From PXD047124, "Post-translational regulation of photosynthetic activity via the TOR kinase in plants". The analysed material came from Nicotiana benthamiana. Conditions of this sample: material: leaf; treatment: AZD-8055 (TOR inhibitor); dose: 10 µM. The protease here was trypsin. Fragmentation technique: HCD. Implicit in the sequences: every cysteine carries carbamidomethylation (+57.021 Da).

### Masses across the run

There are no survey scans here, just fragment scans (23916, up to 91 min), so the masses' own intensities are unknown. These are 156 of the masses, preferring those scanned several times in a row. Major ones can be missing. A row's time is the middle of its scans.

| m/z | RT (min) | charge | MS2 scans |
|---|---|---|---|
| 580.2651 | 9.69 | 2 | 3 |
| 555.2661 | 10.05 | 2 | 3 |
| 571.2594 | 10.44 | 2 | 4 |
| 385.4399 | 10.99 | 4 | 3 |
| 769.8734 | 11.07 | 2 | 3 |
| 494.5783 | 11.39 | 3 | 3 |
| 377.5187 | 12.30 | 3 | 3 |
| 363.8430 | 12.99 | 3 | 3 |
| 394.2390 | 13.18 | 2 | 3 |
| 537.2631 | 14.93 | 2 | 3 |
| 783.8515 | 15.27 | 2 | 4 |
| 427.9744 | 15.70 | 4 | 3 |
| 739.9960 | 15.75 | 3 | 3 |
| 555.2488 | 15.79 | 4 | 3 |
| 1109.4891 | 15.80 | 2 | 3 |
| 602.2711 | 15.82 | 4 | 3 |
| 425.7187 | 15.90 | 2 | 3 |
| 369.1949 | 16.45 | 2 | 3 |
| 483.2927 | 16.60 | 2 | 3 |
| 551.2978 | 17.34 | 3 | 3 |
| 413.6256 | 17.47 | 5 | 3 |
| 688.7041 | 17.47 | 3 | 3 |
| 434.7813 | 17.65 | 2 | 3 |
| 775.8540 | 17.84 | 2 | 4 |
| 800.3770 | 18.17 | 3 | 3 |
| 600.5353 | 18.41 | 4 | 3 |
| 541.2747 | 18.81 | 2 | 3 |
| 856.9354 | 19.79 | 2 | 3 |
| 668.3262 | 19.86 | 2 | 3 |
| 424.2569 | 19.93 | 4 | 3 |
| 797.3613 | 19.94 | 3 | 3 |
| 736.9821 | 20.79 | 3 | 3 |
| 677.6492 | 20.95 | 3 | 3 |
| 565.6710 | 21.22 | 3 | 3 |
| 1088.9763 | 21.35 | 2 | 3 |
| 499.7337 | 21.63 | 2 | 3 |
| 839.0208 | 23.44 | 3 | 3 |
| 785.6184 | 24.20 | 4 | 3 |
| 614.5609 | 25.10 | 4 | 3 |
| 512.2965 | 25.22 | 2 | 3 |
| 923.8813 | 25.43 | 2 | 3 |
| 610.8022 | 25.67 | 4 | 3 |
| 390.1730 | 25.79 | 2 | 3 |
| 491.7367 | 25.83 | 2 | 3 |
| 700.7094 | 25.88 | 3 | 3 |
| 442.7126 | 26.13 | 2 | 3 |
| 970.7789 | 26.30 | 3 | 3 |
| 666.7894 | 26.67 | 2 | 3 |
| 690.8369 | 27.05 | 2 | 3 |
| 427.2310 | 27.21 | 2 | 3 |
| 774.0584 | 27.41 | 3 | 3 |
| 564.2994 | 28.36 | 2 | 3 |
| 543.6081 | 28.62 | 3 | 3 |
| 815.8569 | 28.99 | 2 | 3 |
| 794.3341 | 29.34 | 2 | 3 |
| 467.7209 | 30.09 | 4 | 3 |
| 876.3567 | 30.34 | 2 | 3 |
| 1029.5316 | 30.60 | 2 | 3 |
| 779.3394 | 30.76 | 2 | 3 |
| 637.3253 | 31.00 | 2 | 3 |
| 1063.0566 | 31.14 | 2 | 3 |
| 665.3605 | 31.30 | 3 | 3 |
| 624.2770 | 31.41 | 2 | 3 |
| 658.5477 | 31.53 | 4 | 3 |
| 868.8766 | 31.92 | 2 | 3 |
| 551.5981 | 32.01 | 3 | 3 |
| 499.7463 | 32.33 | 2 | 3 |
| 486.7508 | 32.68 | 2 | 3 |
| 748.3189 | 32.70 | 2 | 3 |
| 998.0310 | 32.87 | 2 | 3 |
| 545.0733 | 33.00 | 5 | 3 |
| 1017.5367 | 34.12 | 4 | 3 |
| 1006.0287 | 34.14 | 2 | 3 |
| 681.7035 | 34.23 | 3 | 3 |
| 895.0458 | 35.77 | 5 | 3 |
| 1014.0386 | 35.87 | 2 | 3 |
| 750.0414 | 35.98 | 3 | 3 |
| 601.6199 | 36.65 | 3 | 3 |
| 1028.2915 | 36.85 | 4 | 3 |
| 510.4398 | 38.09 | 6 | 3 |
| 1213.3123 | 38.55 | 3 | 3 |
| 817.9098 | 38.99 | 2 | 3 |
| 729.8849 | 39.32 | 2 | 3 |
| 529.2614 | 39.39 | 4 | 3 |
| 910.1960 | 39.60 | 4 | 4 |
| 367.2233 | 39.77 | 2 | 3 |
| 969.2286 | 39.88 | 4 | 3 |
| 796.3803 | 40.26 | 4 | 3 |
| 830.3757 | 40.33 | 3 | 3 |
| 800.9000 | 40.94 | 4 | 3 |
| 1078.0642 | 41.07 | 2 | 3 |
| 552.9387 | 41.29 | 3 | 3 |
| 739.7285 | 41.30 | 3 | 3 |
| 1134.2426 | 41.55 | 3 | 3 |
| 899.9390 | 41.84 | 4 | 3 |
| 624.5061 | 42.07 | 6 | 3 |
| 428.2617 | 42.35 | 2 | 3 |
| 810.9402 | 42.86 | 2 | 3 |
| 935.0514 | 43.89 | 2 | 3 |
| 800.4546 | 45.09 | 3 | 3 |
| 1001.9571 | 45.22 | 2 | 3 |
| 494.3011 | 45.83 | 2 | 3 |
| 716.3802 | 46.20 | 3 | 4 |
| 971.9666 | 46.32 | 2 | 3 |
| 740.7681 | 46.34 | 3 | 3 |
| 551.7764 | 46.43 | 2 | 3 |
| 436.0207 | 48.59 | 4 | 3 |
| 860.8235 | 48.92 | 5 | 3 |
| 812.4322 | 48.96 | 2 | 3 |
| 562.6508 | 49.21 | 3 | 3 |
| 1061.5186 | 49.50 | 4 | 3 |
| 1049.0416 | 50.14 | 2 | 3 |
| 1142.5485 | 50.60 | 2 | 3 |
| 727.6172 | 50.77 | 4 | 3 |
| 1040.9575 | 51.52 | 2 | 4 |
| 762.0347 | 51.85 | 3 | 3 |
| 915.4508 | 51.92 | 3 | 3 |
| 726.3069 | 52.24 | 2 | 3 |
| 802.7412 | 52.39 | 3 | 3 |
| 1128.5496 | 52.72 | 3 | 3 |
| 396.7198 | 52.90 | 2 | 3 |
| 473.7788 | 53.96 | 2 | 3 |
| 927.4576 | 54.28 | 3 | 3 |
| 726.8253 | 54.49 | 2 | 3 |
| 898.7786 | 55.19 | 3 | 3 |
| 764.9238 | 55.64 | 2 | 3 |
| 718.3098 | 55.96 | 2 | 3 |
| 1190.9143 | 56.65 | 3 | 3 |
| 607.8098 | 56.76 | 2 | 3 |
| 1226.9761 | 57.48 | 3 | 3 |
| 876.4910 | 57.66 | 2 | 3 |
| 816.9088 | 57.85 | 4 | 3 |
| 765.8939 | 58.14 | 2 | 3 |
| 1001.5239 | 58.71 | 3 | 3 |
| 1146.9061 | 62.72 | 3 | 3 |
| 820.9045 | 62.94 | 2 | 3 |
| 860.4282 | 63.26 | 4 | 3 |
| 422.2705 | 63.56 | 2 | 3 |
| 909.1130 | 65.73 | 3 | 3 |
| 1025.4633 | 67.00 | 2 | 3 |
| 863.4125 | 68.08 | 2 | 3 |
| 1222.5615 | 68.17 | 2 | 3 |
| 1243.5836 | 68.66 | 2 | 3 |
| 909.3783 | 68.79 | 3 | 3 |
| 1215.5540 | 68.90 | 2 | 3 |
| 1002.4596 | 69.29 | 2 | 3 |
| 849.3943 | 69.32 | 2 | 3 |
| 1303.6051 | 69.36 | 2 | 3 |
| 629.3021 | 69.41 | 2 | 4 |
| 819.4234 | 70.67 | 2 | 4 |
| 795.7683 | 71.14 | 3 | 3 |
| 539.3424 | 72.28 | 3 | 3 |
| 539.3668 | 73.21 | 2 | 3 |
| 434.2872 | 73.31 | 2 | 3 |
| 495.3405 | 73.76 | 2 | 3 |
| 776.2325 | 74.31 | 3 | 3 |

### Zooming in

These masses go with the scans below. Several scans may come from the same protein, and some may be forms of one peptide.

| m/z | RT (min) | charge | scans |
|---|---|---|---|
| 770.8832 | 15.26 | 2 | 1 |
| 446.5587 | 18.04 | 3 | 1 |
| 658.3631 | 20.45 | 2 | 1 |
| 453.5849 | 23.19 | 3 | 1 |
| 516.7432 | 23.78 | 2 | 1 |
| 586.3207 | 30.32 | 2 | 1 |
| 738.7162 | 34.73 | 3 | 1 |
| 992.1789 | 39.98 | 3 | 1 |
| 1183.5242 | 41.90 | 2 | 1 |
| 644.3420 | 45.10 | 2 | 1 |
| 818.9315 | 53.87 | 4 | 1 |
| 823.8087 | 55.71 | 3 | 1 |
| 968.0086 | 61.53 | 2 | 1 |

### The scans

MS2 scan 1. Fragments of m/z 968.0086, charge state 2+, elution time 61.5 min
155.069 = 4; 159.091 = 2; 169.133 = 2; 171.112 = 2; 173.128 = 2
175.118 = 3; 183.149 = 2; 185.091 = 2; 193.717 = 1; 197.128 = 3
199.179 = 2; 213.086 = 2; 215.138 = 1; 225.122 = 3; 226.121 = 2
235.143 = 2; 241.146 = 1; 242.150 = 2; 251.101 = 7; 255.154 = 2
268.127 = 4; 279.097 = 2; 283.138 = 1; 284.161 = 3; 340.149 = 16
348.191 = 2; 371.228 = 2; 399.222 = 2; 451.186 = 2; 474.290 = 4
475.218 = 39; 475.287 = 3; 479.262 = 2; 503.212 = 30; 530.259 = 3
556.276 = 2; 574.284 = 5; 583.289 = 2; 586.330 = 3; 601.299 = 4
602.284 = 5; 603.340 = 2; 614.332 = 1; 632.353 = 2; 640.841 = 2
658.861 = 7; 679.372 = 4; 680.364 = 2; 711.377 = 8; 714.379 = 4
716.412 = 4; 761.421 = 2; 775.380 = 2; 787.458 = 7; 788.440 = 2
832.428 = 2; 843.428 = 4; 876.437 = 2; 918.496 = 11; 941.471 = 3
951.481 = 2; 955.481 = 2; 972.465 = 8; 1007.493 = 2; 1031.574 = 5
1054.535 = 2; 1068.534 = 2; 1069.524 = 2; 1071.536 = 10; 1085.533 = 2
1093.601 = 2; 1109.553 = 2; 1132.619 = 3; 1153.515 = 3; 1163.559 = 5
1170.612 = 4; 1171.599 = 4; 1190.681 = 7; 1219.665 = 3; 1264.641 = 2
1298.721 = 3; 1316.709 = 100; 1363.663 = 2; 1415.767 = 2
Top hit: QLDYVPSTIMALEEVVK
Assignment confidence: firm
Competing matches: none in contention
From: (S)-2-hydroxy-acid oxidase (LOC104245167, A0A1U7YAR6, Nicotiana sylvestris)
Peak assignments: 169.133 -> internal-VP-28 | 185.091 -> internal-PS | 197.128 -> internal-VP | 215.138 -> internal-TI | 225.122 -> b2-17 | 242.150 -> b2 | 251.101 -> internal-DY-28 | 279.097 -> internal-DY | 284.161 -> internal-VPS | 340.149 -> b3-17 | 399.222 -> internal-PSTI | 474.290 -> y4 | 475.218 -> internal-DYVP | 503.212 -> b4-17 | 601.299 -> b5-18 | 602.284 -> b5-17 | 603.340 -> y5 | 658.861 -> y12(2+) | 716.412 -> y6 | 787.458 -> y7 | 918.496 -> y8 | 1031.574 -> y9 | 1132.619 -> y10 | 1219.665 -> y11 | 1298.721 -> y12-18 | 1316.709 -> y12 | 1415.767 -> y13

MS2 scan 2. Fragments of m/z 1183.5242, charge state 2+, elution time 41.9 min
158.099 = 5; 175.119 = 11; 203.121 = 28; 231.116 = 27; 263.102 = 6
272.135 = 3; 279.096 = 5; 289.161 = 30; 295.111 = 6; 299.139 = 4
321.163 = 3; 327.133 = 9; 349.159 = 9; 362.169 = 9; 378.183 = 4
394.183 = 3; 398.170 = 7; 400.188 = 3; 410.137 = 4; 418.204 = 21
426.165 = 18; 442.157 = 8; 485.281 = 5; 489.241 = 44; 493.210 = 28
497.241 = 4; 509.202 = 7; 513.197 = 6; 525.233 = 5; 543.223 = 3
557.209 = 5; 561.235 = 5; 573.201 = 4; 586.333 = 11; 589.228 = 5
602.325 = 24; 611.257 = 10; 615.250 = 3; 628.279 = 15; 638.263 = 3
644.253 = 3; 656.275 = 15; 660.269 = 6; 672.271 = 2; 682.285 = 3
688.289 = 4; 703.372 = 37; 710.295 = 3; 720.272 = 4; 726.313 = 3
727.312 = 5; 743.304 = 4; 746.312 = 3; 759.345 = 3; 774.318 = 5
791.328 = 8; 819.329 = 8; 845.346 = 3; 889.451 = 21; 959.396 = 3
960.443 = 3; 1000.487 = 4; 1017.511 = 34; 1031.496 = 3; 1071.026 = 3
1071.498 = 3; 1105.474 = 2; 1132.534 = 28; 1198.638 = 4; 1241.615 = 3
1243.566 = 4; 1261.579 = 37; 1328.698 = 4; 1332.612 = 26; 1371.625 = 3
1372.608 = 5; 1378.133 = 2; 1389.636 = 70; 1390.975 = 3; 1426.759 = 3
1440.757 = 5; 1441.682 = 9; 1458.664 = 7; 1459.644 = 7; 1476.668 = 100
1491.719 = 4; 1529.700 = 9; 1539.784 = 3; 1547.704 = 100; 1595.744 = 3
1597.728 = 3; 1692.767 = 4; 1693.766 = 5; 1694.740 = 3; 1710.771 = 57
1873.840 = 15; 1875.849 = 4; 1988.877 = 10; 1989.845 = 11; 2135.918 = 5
Top hit: MVFDYYASGAEDQWTLAENR
Assignment confidence: firm
Competing matches: none in contention
From: (S)-2-hydroxy-acid oxidase (LOC104245167, A0A1U7YAR6, Nicotiana sylvestris)
Peak assignments: 175.119 -> y1 | 203.121 -> a2 | 231.116 -> b2 | 263.102 -> internal-FD | 272.135 -> y2-17 | 279.096 -> internal-DY | 289.161 -> y2 | 299.139 -> internal-YY-28 | 327.133 -> internal-YY | 362.169 -> internal-VFD | 378.183 -> b3 | 398.170 -> internal-YYA | 418.204 -> y3 | 426.165 -> internal-FDY | 442.157 -> internal-DYY | 489.241 -> y4 | 493.210 -> b4 | 513.197 -> internal-DYYA | 525.233 -> internal-VFDY | 589.228 -> internal-FDYY | 602.325 -> y5 | 628.279 -> a5 | 638.263 -> b5-18 | 656.275 -> b5 | 703.372 -> y6 | 819.329 -> b6 | 889.451 -> y7 | 959.396 -> b8-18 | 1000.487 -> y8-17 | 1017.511 -> y8 | 1132.534 -> y9 | 1243.566 -> y10-18 | 1261.579 -> y10 | 1332.612 -> y11 | 1371.625 -> y12-18 | 1372.608 -> y12-17 | 1389.636 -> y12 | 1458.664 -> y13-18 | 1459.644 -> y13-17 | 1476.668 -> y13 | 1529.700 -> y14-18 | 1547.704 -> y14 | 1692.767 -> y15-18 | 1693.766 -> y15-18 isotope | 1710.771 -> y15 | 1873.840 -> y16 | 2135.918 -> y18

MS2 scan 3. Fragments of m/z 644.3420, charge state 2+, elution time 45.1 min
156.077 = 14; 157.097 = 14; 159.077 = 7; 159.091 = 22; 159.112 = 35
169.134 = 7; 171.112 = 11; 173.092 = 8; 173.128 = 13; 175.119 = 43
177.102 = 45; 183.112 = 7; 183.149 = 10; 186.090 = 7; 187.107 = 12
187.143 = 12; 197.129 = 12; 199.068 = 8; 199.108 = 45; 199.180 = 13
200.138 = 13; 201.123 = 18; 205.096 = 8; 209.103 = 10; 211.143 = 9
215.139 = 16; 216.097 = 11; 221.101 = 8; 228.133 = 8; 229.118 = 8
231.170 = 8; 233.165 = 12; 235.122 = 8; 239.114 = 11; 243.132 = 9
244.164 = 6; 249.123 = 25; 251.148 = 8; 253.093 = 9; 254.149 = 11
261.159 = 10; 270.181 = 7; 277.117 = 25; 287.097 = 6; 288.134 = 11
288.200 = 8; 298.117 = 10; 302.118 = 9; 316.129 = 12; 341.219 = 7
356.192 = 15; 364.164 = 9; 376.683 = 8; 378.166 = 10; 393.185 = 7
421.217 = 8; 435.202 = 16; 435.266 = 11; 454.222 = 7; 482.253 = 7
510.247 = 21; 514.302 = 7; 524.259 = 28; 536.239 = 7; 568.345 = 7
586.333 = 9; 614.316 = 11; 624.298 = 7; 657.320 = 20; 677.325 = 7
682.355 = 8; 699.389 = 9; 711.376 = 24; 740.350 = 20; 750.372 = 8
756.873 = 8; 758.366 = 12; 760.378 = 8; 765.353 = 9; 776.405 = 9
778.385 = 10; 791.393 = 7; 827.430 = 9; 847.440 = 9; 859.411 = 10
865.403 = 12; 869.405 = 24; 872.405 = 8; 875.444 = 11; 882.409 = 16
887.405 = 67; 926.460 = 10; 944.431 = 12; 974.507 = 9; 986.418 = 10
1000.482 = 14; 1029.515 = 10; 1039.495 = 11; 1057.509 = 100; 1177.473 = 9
Top hit: AHMGIFTELGVL
Assignment confidence: firm
Competing matches: none in contention
From: Clathrin heavy chain (LOC104211205, A0A1U7UQZ7, Nicotiana sylvestris)
Peak assignments: 209.103 -> b2 | 231.170 -> y2 | 270.181 -> y3-18 | 378.166 -> internal-FTE | 435.202 -> b8-18(2+) | 482.253 -> a5 | 510.247 -> b5 | 657.320 -> b6 | 740.350 -> b7-18 | 758.366 -> b7 | 859.411 -> a8 | 869.405 -> b8-18 | 887.405 -> b8 | 1000.482 -> b9 | 1029.515 -> a10 | 1039.495 -> b10-18 | 1057.509 -> b10

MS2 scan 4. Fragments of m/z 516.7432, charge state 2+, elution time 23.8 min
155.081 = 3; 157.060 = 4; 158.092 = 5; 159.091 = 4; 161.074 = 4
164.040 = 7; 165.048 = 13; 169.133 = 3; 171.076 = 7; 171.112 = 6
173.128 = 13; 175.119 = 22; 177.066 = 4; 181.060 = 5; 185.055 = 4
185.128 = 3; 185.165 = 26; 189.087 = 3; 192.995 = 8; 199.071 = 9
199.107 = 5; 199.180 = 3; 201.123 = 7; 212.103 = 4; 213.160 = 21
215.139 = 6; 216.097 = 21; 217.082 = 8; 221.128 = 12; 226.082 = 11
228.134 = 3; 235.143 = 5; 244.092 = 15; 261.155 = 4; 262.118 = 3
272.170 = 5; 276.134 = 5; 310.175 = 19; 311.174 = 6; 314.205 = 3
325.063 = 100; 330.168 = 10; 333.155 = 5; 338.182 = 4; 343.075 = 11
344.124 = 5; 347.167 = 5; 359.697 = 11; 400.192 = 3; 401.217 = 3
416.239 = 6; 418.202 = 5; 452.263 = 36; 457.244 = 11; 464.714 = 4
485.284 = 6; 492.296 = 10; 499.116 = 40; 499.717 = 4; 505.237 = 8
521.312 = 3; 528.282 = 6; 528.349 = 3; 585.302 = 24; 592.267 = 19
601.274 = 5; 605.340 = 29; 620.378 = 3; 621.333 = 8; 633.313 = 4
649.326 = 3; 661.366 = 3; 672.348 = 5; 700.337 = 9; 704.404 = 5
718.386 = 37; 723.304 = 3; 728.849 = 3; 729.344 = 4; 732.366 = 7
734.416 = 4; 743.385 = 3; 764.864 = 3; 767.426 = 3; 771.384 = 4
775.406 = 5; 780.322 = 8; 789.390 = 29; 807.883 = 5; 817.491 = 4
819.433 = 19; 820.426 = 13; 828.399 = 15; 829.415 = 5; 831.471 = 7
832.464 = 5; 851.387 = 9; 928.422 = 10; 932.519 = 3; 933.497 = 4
Top hit: NEGFGAFYK
Assignment confidence: firm
Competing matches: none in contention
From: Mitochondrial dicarboxylate/tricarboxylate transporter DTC-like (LOC104243121, A0A1U7Y3P2, Nicotiana sylvestris)
Peak assignments: 216.097 -> a2 | 226.082 -> b2-18 | 244.092 -> b2 | 310.175 -> y2 | 457.244 -> y3 | 528.282 -> y4 | 585.302 -> y5 | 723.304 -> b7 | 732.366 -> y6 | 789.390 -> y7

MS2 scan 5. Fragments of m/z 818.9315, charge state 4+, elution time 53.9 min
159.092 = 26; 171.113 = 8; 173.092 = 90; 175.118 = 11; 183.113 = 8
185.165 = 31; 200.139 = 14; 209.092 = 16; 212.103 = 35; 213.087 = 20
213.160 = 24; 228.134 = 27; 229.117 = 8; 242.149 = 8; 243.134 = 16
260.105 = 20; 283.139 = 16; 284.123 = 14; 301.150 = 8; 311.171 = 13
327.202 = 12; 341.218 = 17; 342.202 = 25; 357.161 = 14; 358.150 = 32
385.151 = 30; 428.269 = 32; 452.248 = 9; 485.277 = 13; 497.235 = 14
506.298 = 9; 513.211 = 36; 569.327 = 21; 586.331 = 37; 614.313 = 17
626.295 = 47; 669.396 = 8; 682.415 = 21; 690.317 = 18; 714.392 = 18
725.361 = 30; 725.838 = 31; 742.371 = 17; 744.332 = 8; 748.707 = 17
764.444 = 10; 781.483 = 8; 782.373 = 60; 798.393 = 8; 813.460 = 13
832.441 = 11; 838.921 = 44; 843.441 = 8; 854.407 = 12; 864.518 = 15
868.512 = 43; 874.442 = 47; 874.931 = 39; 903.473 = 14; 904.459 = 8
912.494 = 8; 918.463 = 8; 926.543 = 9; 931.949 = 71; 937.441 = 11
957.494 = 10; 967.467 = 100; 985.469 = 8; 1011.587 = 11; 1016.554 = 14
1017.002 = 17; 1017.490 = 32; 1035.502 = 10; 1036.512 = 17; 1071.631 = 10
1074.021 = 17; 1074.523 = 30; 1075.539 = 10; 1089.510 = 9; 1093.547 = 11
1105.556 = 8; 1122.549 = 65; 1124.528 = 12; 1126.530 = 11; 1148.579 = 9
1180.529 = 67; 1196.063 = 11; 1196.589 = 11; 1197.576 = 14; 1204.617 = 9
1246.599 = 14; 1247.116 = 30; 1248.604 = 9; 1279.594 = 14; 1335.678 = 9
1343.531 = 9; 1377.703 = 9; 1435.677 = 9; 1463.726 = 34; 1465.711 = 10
Top hit: VLEINLVTFPNVADAILANGMFSHYDRPR
Assignment confidence: firm
Competing matches: none in contention
From: Clathrin heavy chain (LOC104211205, A0A1U7UQZ7, Nicotiana sylvestris)
Peak assignments: 175.118 -> y1 | 185.165 -> a2 | 213.160 -> b2 | 311.171 -> internal-PNV | 327.202 -> internal-NLV | 341.218 -> internal-INL | 342.202 -> b3 | 428.269 -> y3 | 497.235 -> internal-PNVAD | 569.327 -> b5 | 682.415 -> b6 | 690.317 -> y11(2+) | 725.838 -> y12(2+) | 748.707 -> y20(3+) | 764.444 -> b7-17 | 781.483 -> b7 | 782.373 -> y13(2+) | 838.921 -> y14(2+) | 864.518 -> b8-18 | 874.442 -> y15(2+) | 931.949 -> y16(2+) | 967.467 -> y17(2+) | 1011.587 -> b9-18 | 1017.002 -> y18(2+) | 1074.021 -> y19(2+) | 1074.523 -> y19(2+) isotope | 1122.549 -> y20(2+) | 1196.063 -> y21(2+) | 1246.599 -> y22(2+)

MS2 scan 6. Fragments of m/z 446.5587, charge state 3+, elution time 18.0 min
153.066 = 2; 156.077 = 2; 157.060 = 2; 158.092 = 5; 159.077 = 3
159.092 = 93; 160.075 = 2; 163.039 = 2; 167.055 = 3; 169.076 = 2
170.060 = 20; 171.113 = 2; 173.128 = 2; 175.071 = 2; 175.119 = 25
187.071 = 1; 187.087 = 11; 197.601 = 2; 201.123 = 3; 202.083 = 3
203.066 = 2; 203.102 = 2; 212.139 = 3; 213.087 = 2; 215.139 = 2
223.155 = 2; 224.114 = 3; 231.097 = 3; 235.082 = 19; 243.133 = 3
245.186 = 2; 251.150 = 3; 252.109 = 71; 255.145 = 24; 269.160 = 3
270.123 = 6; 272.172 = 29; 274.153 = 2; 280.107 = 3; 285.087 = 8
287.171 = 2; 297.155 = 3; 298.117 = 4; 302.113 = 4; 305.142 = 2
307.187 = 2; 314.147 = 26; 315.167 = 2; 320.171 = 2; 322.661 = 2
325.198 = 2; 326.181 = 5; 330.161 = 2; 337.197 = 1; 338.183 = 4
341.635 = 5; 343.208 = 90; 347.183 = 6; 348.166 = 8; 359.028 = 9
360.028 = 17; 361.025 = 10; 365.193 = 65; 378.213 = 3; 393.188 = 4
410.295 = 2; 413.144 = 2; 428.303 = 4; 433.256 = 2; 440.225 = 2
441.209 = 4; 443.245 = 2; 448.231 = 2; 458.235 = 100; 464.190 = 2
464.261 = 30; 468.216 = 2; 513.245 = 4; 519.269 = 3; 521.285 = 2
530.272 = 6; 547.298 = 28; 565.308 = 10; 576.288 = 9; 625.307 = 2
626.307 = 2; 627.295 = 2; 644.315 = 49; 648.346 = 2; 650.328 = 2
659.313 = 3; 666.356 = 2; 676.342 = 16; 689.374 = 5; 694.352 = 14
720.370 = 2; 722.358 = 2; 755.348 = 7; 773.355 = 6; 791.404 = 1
Top hit: NHIVTEWDAPR
Assignment confidence: firm
Competing matches: none in contention
From: (S)-2-hydroxy-acid oxidase (LOC104245167, A0A1U7YAR6, Nicotiana sylvestris)
Peak assignments: 158.092 -> y1-17 | 159.077 -> internal-DA-28 | 159.092 -> immonium W | 173.128 -> internal-VT-28 | 175.119 -> y1 | 187.071 -> internal-DA | 201.123 -> internal-VT | 203.102 -> internal-TE-28 | 213.087 -> internal-TE-18 | 223.155 -> internal-HI-28 | 224.114 -> a2 | 231.097 -> internal-TE | 235.082 -> b2-17 | 251.150 -> internal-HI | 252.109 -> b2 | 255.145 -> y2-17 | 272.172 -> y2 | 274.153 -> b5-18(2+) | 302.113 -> internal-WD | 314.147 -> y5-17(2+) | 322.661 -> y5(2+) | 325.198 -> y3-18 | 326.181 -> y3-17 | 337.197 -> a3 | 343.208 -> y3 | 347.183 -> b3-18 | 348.166 -> b3-17 | 365.193 -> b3 | 440.225 -> y4-18 | 441.209 -> y4-17 | 458.235 -> y4 | 464.261 -> b4 | 547.298 -> b5-18 | 565.308 -> b5 | 626.307 -> y5-18 | 644.315 -> y5 | 666.356 -> a6 | 676.342 -> b6-18 | 694.352 -> b6 | 755.348 -> y6-18 | 773.355 -> y6

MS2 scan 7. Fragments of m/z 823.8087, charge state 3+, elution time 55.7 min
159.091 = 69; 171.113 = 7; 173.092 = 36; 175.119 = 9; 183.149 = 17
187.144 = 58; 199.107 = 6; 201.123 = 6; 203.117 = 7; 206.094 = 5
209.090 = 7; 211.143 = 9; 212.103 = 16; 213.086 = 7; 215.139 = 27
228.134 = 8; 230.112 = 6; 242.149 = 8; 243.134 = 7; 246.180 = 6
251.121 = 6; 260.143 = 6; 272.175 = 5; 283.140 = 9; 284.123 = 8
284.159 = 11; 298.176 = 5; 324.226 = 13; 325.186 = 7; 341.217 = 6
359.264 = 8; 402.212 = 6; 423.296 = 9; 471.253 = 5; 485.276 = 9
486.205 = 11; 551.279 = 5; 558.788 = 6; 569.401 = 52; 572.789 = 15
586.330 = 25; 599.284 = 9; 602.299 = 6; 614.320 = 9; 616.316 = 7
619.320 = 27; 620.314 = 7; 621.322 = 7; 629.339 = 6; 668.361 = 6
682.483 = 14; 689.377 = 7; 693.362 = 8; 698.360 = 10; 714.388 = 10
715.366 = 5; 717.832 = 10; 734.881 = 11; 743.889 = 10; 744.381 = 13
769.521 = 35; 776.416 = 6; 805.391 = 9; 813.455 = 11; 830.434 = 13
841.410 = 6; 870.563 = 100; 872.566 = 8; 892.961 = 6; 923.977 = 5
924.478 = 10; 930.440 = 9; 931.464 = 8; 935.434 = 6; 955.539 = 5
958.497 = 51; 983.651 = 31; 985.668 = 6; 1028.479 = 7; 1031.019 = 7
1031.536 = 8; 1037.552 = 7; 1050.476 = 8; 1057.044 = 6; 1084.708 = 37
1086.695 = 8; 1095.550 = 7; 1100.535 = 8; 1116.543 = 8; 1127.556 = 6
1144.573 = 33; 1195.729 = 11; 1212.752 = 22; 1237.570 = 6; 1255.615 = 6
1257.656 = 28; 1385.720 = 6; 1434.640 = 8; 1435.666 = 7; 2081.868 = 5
Top hit: TLSWKDVQWLQTITSLPILVK
Assignment confidence: firm
Competing matches: none in contention
From: (S)-2-hydroxy-acid oxidase (LOC104245167, A0A1U7YAR6, Nicotiana sylvestris)
Peak assignments: 159.091 -> immonium W | 183.149 -> internal-LP-28 | 187.144 -> a2 | 201.123 -> internal-LS | 211.143 -> internal-LP | 212.103 -> internal-QT-18 | 215.139 -> b2 | 228.134 -> internal-VQ | 230.112 -> internal-QT | 242.149 -> internal-LQ | 246.180 -> y2 | 284.159 -> b3-18 | 298.176 -> internal-SLP | 324.226 -> internal-LPI | 359.264 -> y3 | 402.212 -> internal-SWK | 423.296 -> internal-PILV | 471.253 -> internal-KDVQ | 569.401 -> y5 | 572.789 -> b9(2+) | 629.339 -> b10(2+) | 682.483 -> y6 | 693.362 -> b11(2+) | 734.881 -> b12-18(2+) | 743.889 -> b12(2+) | 769.521 -> y7 | 830.434 -> b7 | 870.563 -> y8 | 958.497 -> b8 | 983.651 -> y9 | 1084.708 -> y10 | 1127.556 -> b9-17 | 1144.573 -> b9 | 1195.729 -> y11-17 | 1212.752 -> y11 | 1257.656 -> b10 | 1385.720 -> b11

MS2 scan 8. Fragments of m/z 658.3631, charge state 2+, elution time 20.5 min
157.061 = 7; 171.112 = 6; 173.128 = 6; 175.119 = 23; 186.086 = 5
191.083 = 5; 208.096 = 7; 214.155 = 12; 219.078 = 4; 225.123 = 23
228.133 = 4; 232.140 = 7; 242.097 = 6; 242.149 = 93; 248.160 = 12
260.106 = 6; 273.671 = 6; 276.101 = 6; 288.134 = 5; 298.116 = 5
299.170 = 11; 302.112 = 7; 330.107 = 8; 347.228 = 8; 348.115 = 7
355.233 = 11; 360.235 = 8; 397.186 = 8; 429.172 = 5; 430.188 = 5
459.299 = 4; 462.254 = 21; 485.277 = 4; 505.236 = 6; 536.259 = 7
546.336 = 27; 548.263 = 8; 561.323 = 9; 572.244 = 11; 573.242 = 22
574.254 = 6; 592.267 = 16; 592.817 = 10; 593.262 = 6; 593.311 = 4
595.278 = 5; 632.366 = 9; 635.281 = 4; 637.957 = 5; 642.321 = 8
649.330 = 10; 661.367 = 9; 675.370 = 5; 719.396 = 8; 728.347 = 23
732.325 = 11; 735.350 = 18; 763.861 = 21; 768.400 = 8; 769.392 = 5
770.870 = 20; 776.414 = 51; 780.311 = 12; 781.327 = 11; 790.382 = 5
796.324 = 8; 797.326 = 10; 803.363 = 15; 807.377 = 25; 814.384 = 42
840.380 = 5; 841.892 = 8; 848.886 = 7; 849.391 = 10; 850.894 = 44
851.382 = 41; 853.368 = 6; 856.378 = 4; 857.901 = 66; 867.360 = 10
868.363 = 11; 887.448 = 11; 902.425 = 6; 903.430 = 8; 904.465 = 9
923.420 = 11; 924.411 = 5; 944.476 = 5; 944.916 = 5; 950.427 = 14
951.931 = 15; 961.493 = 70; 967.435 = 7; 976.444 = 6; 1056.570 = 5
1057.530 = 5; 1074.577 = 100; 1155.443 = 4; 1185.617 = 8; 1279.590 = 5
Top hit: IQLGQGSAVDVTK
Assignment confidence: firm
Competing matches: none in contention
From: Mitochondrial dicarboxylate/tricarboxylate transporter DTC-like (LOC104243121, A0A1U7Y3P2, Nicotiana sylvestris)
Peak assignments: 214.155 -> a2 | 225.123 -> b2-17 | 242.149 -> b2 | 248.160 -> y2 | 299.170 -> internal-QLG | 347.228 -> y3 | 355.233 -> b3 | 462.254 -> y4 | 561.323 -> y5 | 592.817 -> y12-18(2+) | 593.311 -> y12-17(2+) | 632.366 -> y6 | 719.396 -> y7 | 776.414 -> y8 | 887.448 -> y9-17 | 904.465 -> y9 | 961.493 -> y10 | 1056.570 -> y11-18 | 1074.577 -> y11 | 1185.617 -> y12-17

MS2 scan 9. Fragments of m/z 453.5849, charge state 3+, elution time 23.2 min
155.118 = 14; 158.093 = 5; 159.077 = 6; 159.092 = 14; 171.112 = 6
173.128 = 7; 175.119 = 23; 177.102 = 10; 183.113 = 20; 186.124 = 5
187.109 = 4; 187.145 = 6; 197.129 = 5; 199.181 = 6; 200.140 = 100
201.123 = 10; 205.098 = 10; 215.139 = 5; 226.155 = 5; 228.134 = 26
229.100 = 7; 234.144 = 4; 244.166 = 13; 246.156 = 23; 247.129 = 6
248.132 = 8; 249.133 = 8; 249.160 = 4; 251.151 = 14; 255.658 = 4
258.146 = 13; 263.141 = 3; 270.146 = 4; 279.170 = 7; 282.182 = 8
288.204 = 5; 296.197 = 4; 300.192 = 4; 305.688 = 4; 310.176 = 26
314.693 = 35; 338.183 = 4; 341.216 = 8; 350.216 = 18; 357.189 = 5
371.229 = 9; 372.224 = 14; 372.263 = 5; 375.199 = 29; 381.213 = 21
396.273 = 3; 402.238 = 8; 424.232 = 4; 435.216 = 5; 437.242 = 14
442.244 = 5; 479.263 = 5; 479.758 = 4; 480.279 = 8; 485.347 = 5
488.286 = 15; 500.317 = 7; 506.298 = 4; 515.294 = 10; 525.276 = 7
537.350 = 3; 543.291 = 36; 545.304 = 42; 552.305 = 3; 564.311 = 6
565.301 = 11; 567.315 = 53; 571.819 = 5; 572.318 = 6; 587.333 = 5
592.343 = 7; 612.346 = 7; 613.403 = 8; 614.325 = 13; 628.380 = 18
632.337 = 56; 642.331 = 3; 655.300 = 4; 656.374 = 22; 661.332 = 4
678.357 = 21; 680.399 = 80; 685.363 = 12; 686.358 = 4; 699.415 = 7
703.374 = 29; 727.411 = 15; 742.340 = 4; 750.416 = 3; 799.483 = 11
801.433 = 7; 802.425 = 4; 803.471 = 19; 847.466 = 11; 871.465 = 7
Top hit: GLRDTIASGIEAR
Assignment confidence: firm
Competing matches: none in contention
From: alanine transaminase (LOC104232014, A0A1U7XAD2, Nicotiana sylvestris)
Peak assignments: 158.093 -> y1-17 | 171.112 -> b2 | 175.119 -> y1 | 246.156 -> y2 | 258.146 -> internal-SGI | 263.141 -> b5-18(2+) | 357.189 -> y3-18 | 375.199 -> y3 | 424.232 -> b4-18 | 442.244 -> b4 | 488.286 -> y4 | 515.294 -> a5 | 525.276 -> b5-18 | 543.291 -> b5 | 545.304 -> y5 | 614.325 -> y6-18 | 628.380 -> a6 | 632.337 -> y6 | 656.374 -> b6 | 685.363 -> y7-18 | 699.415 -> a7 | 703.374 -> y7 | 727.411 -> b7 | 871.465 -> b9

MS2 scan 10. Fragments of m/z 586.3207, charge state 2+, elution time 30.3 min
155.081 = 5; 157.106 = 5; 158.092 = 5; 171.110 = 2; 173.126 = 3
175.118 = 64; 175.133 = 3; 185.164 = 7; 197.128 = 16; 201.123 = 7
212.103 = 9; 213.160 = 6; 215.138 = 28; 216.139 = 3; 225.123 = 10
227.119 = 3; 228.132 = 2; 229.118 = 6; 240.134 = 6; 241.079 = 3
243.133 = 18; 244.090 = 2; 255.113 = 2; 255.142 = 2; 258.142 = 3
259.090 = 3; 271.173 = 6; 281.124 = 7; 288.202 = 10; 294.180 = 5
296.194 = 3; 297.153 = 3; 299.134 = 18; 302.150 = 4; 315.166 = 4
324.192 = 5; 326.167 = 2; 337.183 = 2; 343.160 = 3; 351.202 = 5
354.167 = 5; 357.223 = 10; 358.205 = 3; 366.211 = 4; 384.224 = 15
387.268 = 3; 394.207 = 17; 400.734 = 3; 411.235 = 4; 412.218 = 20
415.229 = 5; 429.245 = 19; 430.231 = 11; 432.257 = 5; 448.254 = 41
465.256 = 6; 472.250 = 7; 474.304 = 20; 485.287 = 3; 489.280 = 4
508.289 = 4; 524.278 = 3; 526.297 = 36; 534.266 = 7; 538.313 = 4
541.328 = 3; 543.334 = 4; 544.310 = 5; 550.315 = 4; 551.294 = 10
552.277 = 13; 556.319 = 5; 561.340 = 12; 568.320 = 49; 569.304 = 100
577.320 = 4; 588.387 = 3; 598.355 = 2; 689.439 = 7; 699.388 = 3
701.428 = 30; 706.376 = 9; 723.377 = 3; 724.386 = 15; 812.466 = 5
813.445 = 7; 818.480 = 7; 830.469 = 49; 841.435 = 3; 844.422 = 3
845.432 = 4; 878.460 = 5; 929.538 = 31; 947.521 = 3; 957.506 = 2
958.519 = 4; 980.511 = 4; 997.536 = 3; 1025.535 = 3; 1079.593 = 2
Top hit: (pyro)-QLEEKLPGFK
Assignment confidence: firm
Competing matches: none in contention
From: GDSL esterase/lipase 2-like (LOC104218925, A0A1U7W0N0, Nicotiana sylvestris)
Peak assignments: 197.128 -> a2 | 225.123 -> b2 | 294.180 -> y2 | 297.153 -> b5-18(2+) | 326.167 -> a3 | 351.202 -> y3 | 354.167 -> b3 | 400.734 -> y7-18(2+) | 448.254 -> y4 | 465.256 -> y8-18(2+) | 544.310 -> y5-17 | 561.340 -> y5 | 577.320 -> prec-18(2+) | 689.439 -> y6 | 706.376 -> b6-18 | 724.386 -> b6 | 818.480 -> y7 | 878.460 -> b8 | 947.521 -> y8 | 997.536 -> a9 | 1025.535 -> b9

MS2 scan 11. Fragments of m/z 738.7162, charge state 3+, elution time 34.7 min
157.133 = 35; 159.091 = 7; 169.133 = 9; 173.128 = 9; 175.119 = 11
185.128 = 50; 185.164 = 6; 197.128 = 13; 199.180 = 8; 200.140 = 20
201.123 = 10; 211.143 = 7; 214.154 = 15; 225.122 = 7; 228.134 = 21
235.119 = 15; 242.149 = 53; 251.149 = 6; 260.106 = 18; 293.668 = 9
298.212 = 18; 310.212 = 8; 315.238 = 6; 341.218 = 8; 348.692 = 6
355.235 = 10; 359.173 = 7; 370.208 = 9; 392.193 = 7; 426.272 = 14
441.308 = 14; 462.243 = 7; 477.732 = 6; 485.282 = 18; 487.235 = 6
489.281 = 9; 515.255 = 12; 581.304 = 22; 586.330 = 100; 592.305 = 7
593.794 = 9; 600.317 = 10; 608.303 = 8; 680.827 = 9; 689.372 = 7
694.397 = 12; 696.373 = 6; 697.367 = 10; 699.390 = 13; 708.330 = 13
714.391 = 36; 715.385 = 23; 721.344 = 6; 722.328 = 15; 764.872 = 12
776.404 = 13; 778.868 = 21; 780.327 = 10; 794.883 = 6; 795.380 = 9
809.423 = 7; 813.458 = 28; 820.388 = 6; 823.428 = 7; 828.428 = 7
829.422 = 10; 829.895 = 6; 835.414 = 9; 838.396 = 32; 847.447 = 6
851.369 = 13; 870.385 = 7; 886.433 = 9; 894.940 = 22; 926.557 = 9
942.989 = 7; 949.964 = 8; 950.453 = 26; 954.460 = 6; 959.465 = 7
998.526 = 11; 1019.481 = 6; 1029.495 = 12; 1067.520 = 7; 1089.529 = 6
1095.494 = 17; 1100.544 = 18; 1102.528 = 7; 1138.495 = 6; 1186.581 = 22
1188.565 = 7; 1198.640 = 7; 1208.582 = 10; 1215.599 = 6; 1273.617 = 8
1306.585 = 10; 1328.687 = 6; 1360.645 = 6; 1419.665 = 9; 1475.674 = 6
Top hit: ALIQISLDSSPHEELPNHLT
Assignment confidence: firm
Competing matches: none in contention
From: Small ribosomal subunit protein uS4c (rps4, Q3C1H5, Nicotiana sylvestris)
Peak assignments: 157.133 -> a2 | 185.128 -> b2 | 298.212 -> b3 | 355.235 -> internal-LIQ | 370.208 -> y3 | 426.272 -> b4 | 462.243 -> internal-LPNH | 581.304 -> y5 | 593.794 -> y10(2+) | 680.827 -> y12(2+) | 794.883 -> y14(2+) | 795.380 -> y14(2+) isotope | 823.428 -> y7 | 838.396 -> y15(2+) | 886.433 -> y16-17(2+) | 894.940 -> y16(2+) | 949.964 -> y17-18(2+) | 950.453 -> y17-17(2+) | 1089.529 -> y9 | 1186.581 -> y10 | 1273.617 -> y11 | 1360.645 -> y12 | 1475.674 -> y13

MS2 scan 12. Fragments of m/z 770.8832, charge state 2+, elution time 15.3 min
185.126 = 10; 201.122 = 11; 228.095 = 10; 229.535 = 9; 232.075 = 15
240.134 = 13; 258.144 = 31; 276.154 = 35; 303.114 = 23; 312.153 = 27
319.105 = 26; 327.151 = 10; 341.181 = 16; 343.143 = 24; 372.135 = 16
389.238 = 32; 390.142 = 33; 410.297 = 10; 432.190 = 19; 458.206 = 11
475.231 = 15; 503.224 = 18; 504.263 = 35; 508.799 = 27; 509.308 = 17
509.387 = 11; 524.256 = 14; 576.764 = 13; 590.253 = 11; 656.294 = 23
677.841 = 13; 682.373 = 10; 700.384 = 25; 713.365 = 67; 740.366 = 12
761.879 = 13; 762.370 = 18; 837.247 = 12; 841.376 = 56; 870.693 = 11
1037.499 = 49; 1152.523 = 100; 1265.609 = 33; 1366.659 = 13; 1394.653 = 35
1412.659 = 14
Top hit: DAPRTDNAPVDLEK
Assignment confidence: firm
Competing matches: none in contention
From: Serine/arginine-rich splicing factor SR45 (LOC104249751, A0A1U7Z0U7, Nicotiana sylvestris)
Peak assignments: 258.144 -> y2-18 | 276.154 -> y2 | 312.153 -> internal-PVD | 389.238 -> y3 | 504.263 -> y4 | 576.764 -> b11(2+) | 656.294 -> b6 | 677.841 -> y12(2+) | 682.373 -> y6-18 | 700.384 -> y6 | 713.365 -> y13(2+) | 761.879 -> prec-18(2+) | 762.370 -> prec-17(2+) | 841.376 -> b8 | 1037.499 -> b10 | 1152.523 -> b11 | 1265.609 -> b12 | 1366.659 -> a13 | 1394.653 -> b13

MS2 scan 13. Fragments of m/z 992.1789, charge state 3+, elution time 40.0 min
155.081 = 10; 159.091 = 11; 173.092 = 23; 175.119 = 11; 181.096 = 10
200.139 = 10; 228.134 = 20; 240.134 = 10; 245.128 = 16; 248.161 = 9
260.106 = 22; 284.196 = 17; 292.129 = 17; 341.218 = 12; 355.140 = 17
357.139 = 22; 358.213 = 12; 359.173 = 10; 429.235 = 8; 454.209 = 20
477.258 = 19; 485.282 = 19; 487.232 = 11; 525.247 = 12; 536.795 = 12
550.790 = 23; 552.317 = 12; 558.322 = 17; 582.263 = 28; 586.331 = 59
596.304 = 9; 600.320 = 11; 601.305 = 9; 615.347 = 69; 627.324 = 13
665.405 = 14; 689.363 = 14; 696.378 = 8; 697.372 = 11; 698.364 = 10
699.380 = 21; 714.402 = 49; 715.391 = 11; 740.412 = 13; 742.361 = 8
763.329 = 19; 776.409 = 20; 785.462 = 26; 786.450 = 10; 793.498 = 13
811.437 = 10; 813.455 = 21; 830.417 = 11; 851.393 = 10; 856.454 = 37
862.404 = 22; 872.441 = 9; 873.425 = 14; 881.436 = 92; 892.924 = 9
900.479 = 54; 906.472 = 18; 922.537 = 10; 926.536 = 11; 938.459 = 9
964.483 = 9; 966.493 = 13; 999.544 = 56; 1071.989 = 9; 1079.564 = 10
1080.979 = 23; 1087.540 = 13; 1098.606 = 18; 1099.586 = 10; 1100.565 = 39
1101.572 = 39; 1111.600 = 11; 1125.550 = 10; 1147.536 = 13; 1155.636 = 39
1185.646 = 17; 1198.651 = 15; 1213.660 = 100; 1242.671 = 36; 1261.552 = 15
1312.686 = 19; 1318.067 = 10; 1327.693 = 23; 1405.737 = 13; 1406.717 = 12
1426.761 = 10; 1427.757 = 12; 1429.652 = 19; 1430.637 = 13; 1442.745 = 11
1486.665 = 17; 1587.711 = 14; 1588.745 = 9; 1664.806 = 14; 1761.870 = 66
Top hit: YQEKPPLPFIPGSDYSGVVDAVGPNVTK
Assignment confidence: firm
Competing matches: none in contention
From: Quinone oxidoreductase-like protein 2 homolog (LOC104248745, A0A1U7YX93, Nicotiana sylvestris)
Peak assignments: 155.081 -> internal-PG | 228.134 -> internal-AVG | 245.128 -> internal-PF | 248.161 -> y2 | 292.129 -> b2 | 357.139 -> internal-PGSD | 358.213 -> internal-LPF | 477.258 -> b8(2+) | 550.790 -> b9(2+) | 552.317 -> internal-PPLPF | 558.322 -> y5 | 615.347 -> y6 | 665.405 -> internal-PPLPFI | 714.402 -> y7 | 776.409 -> b14-18(2+) | 785.462 -> y8 | 856.454 -> b7 | 872.441 -> y18-18(2+) | 881.436 -> y18(2+) | 900.479 -> y9 | 999.544 -> y10 | 1098.606 -> y11 | 1100.565 -> b9 | 1101.572 -> b9 isotope | 1155.636 -> y12 | 1213.660 -> b10 | 1242.671 -> y13 | 1405.737 -> y14 | 1664.806 -> y17 | 1761.870 -> y18

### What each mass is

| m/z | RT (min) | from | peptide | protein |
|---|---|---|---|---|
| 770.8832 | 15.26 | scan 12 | DAPRTDNAPVDLEK | Serine/arginine-rich splicing factor SR45 (A0A1U7Z0U7) |
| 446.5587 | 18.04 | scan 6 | NHIVTEWDAPR | (S)-2-hydroxy-acid oxidase (A0A1U7YAR6) |
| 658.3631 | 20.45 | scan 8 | IQLGQGSAVDVTK | Mitochondrial dicarboxylate/tricarboxylate transporter DTC-like (A0A1U7Y3P2) |
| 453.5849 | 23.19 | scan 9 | GLRDTIASGIEAR | alanine transaminase (A0A1U7XAD2) |
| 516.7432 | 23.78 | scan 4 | NEGFGAFYK | Mitochondrial dicarboxylate/tricarboxylate transporter DTC-like (A0A1U7Y3P2) |
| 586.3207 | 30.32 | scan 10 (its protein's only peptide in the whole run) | (pyro)-QLEEKLPGFK | GDSL esterase/lipase 2-like (A0A1U7W0N0) (rests on one peptide) |
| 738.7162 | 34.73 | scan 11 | ALIQISLDSSPHEELPNHLT | rps4 |
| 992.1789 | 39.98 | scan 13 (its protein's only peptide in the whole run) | YQEKPPLPFIPGSDYSGVVDAVGPNVTK | Quinone oxidoreductase-like protein 2 homolog (A0A1U7YX93) (rests on one peptide) |
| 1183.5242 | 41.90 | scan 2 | MVFDYYASGAEDQWTLAENR | (S)-2-hydroxy-acid oxidase (A0A1U7YAR6) |
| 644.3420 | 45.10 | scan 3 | AHMGIFTELGVL | Clathrin heavy chain (A0A1U7UQZ7) |
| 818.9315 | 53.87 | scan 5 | VLEINLVTFPNVADAILANGMFSHYDRPR | Clathrin heavy chain (A0A1U7UQZ7) |
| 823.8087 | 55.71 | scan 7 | TLSWKDVQWLQTITSLPILVK | (S)-2-hydroxy-acid oxidase (A0A1U7YAR6) |
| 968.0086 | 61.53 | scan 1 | QLDYVPSTIMALEEVVK | (S)-2-hydroxy-acid oxidase (A0A1U7YAR6) |

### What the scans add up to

- Scans 1, 2, 6 and 7: 4 peptides of (S)-2-hydroxy-acid oxidase (LOC104245167, A0A1U7YAR6, Nicotiana sylvestris). These scans cover residues 21-40, 211-231, 259-275 and 353-363 of its 371 residues.
- Scans 3 and 5: 2 peptides of Clathrin heavy chain (LOC104211205, A0A1U7UQZ7, Nicotiana sylvestris). These scans cover residues 598-626 and 1326-1337 of its 1707 residues.
- Scans 4 and 8: 2 peptides of Mitochondrial dicarboxylate/tricarboxylate transporter DTC-like (LOC104243121, A0A1U7Y3P2, Nicotiana sylvestris). These scans cover residues 41-53 and 58-66 of its 297 residues.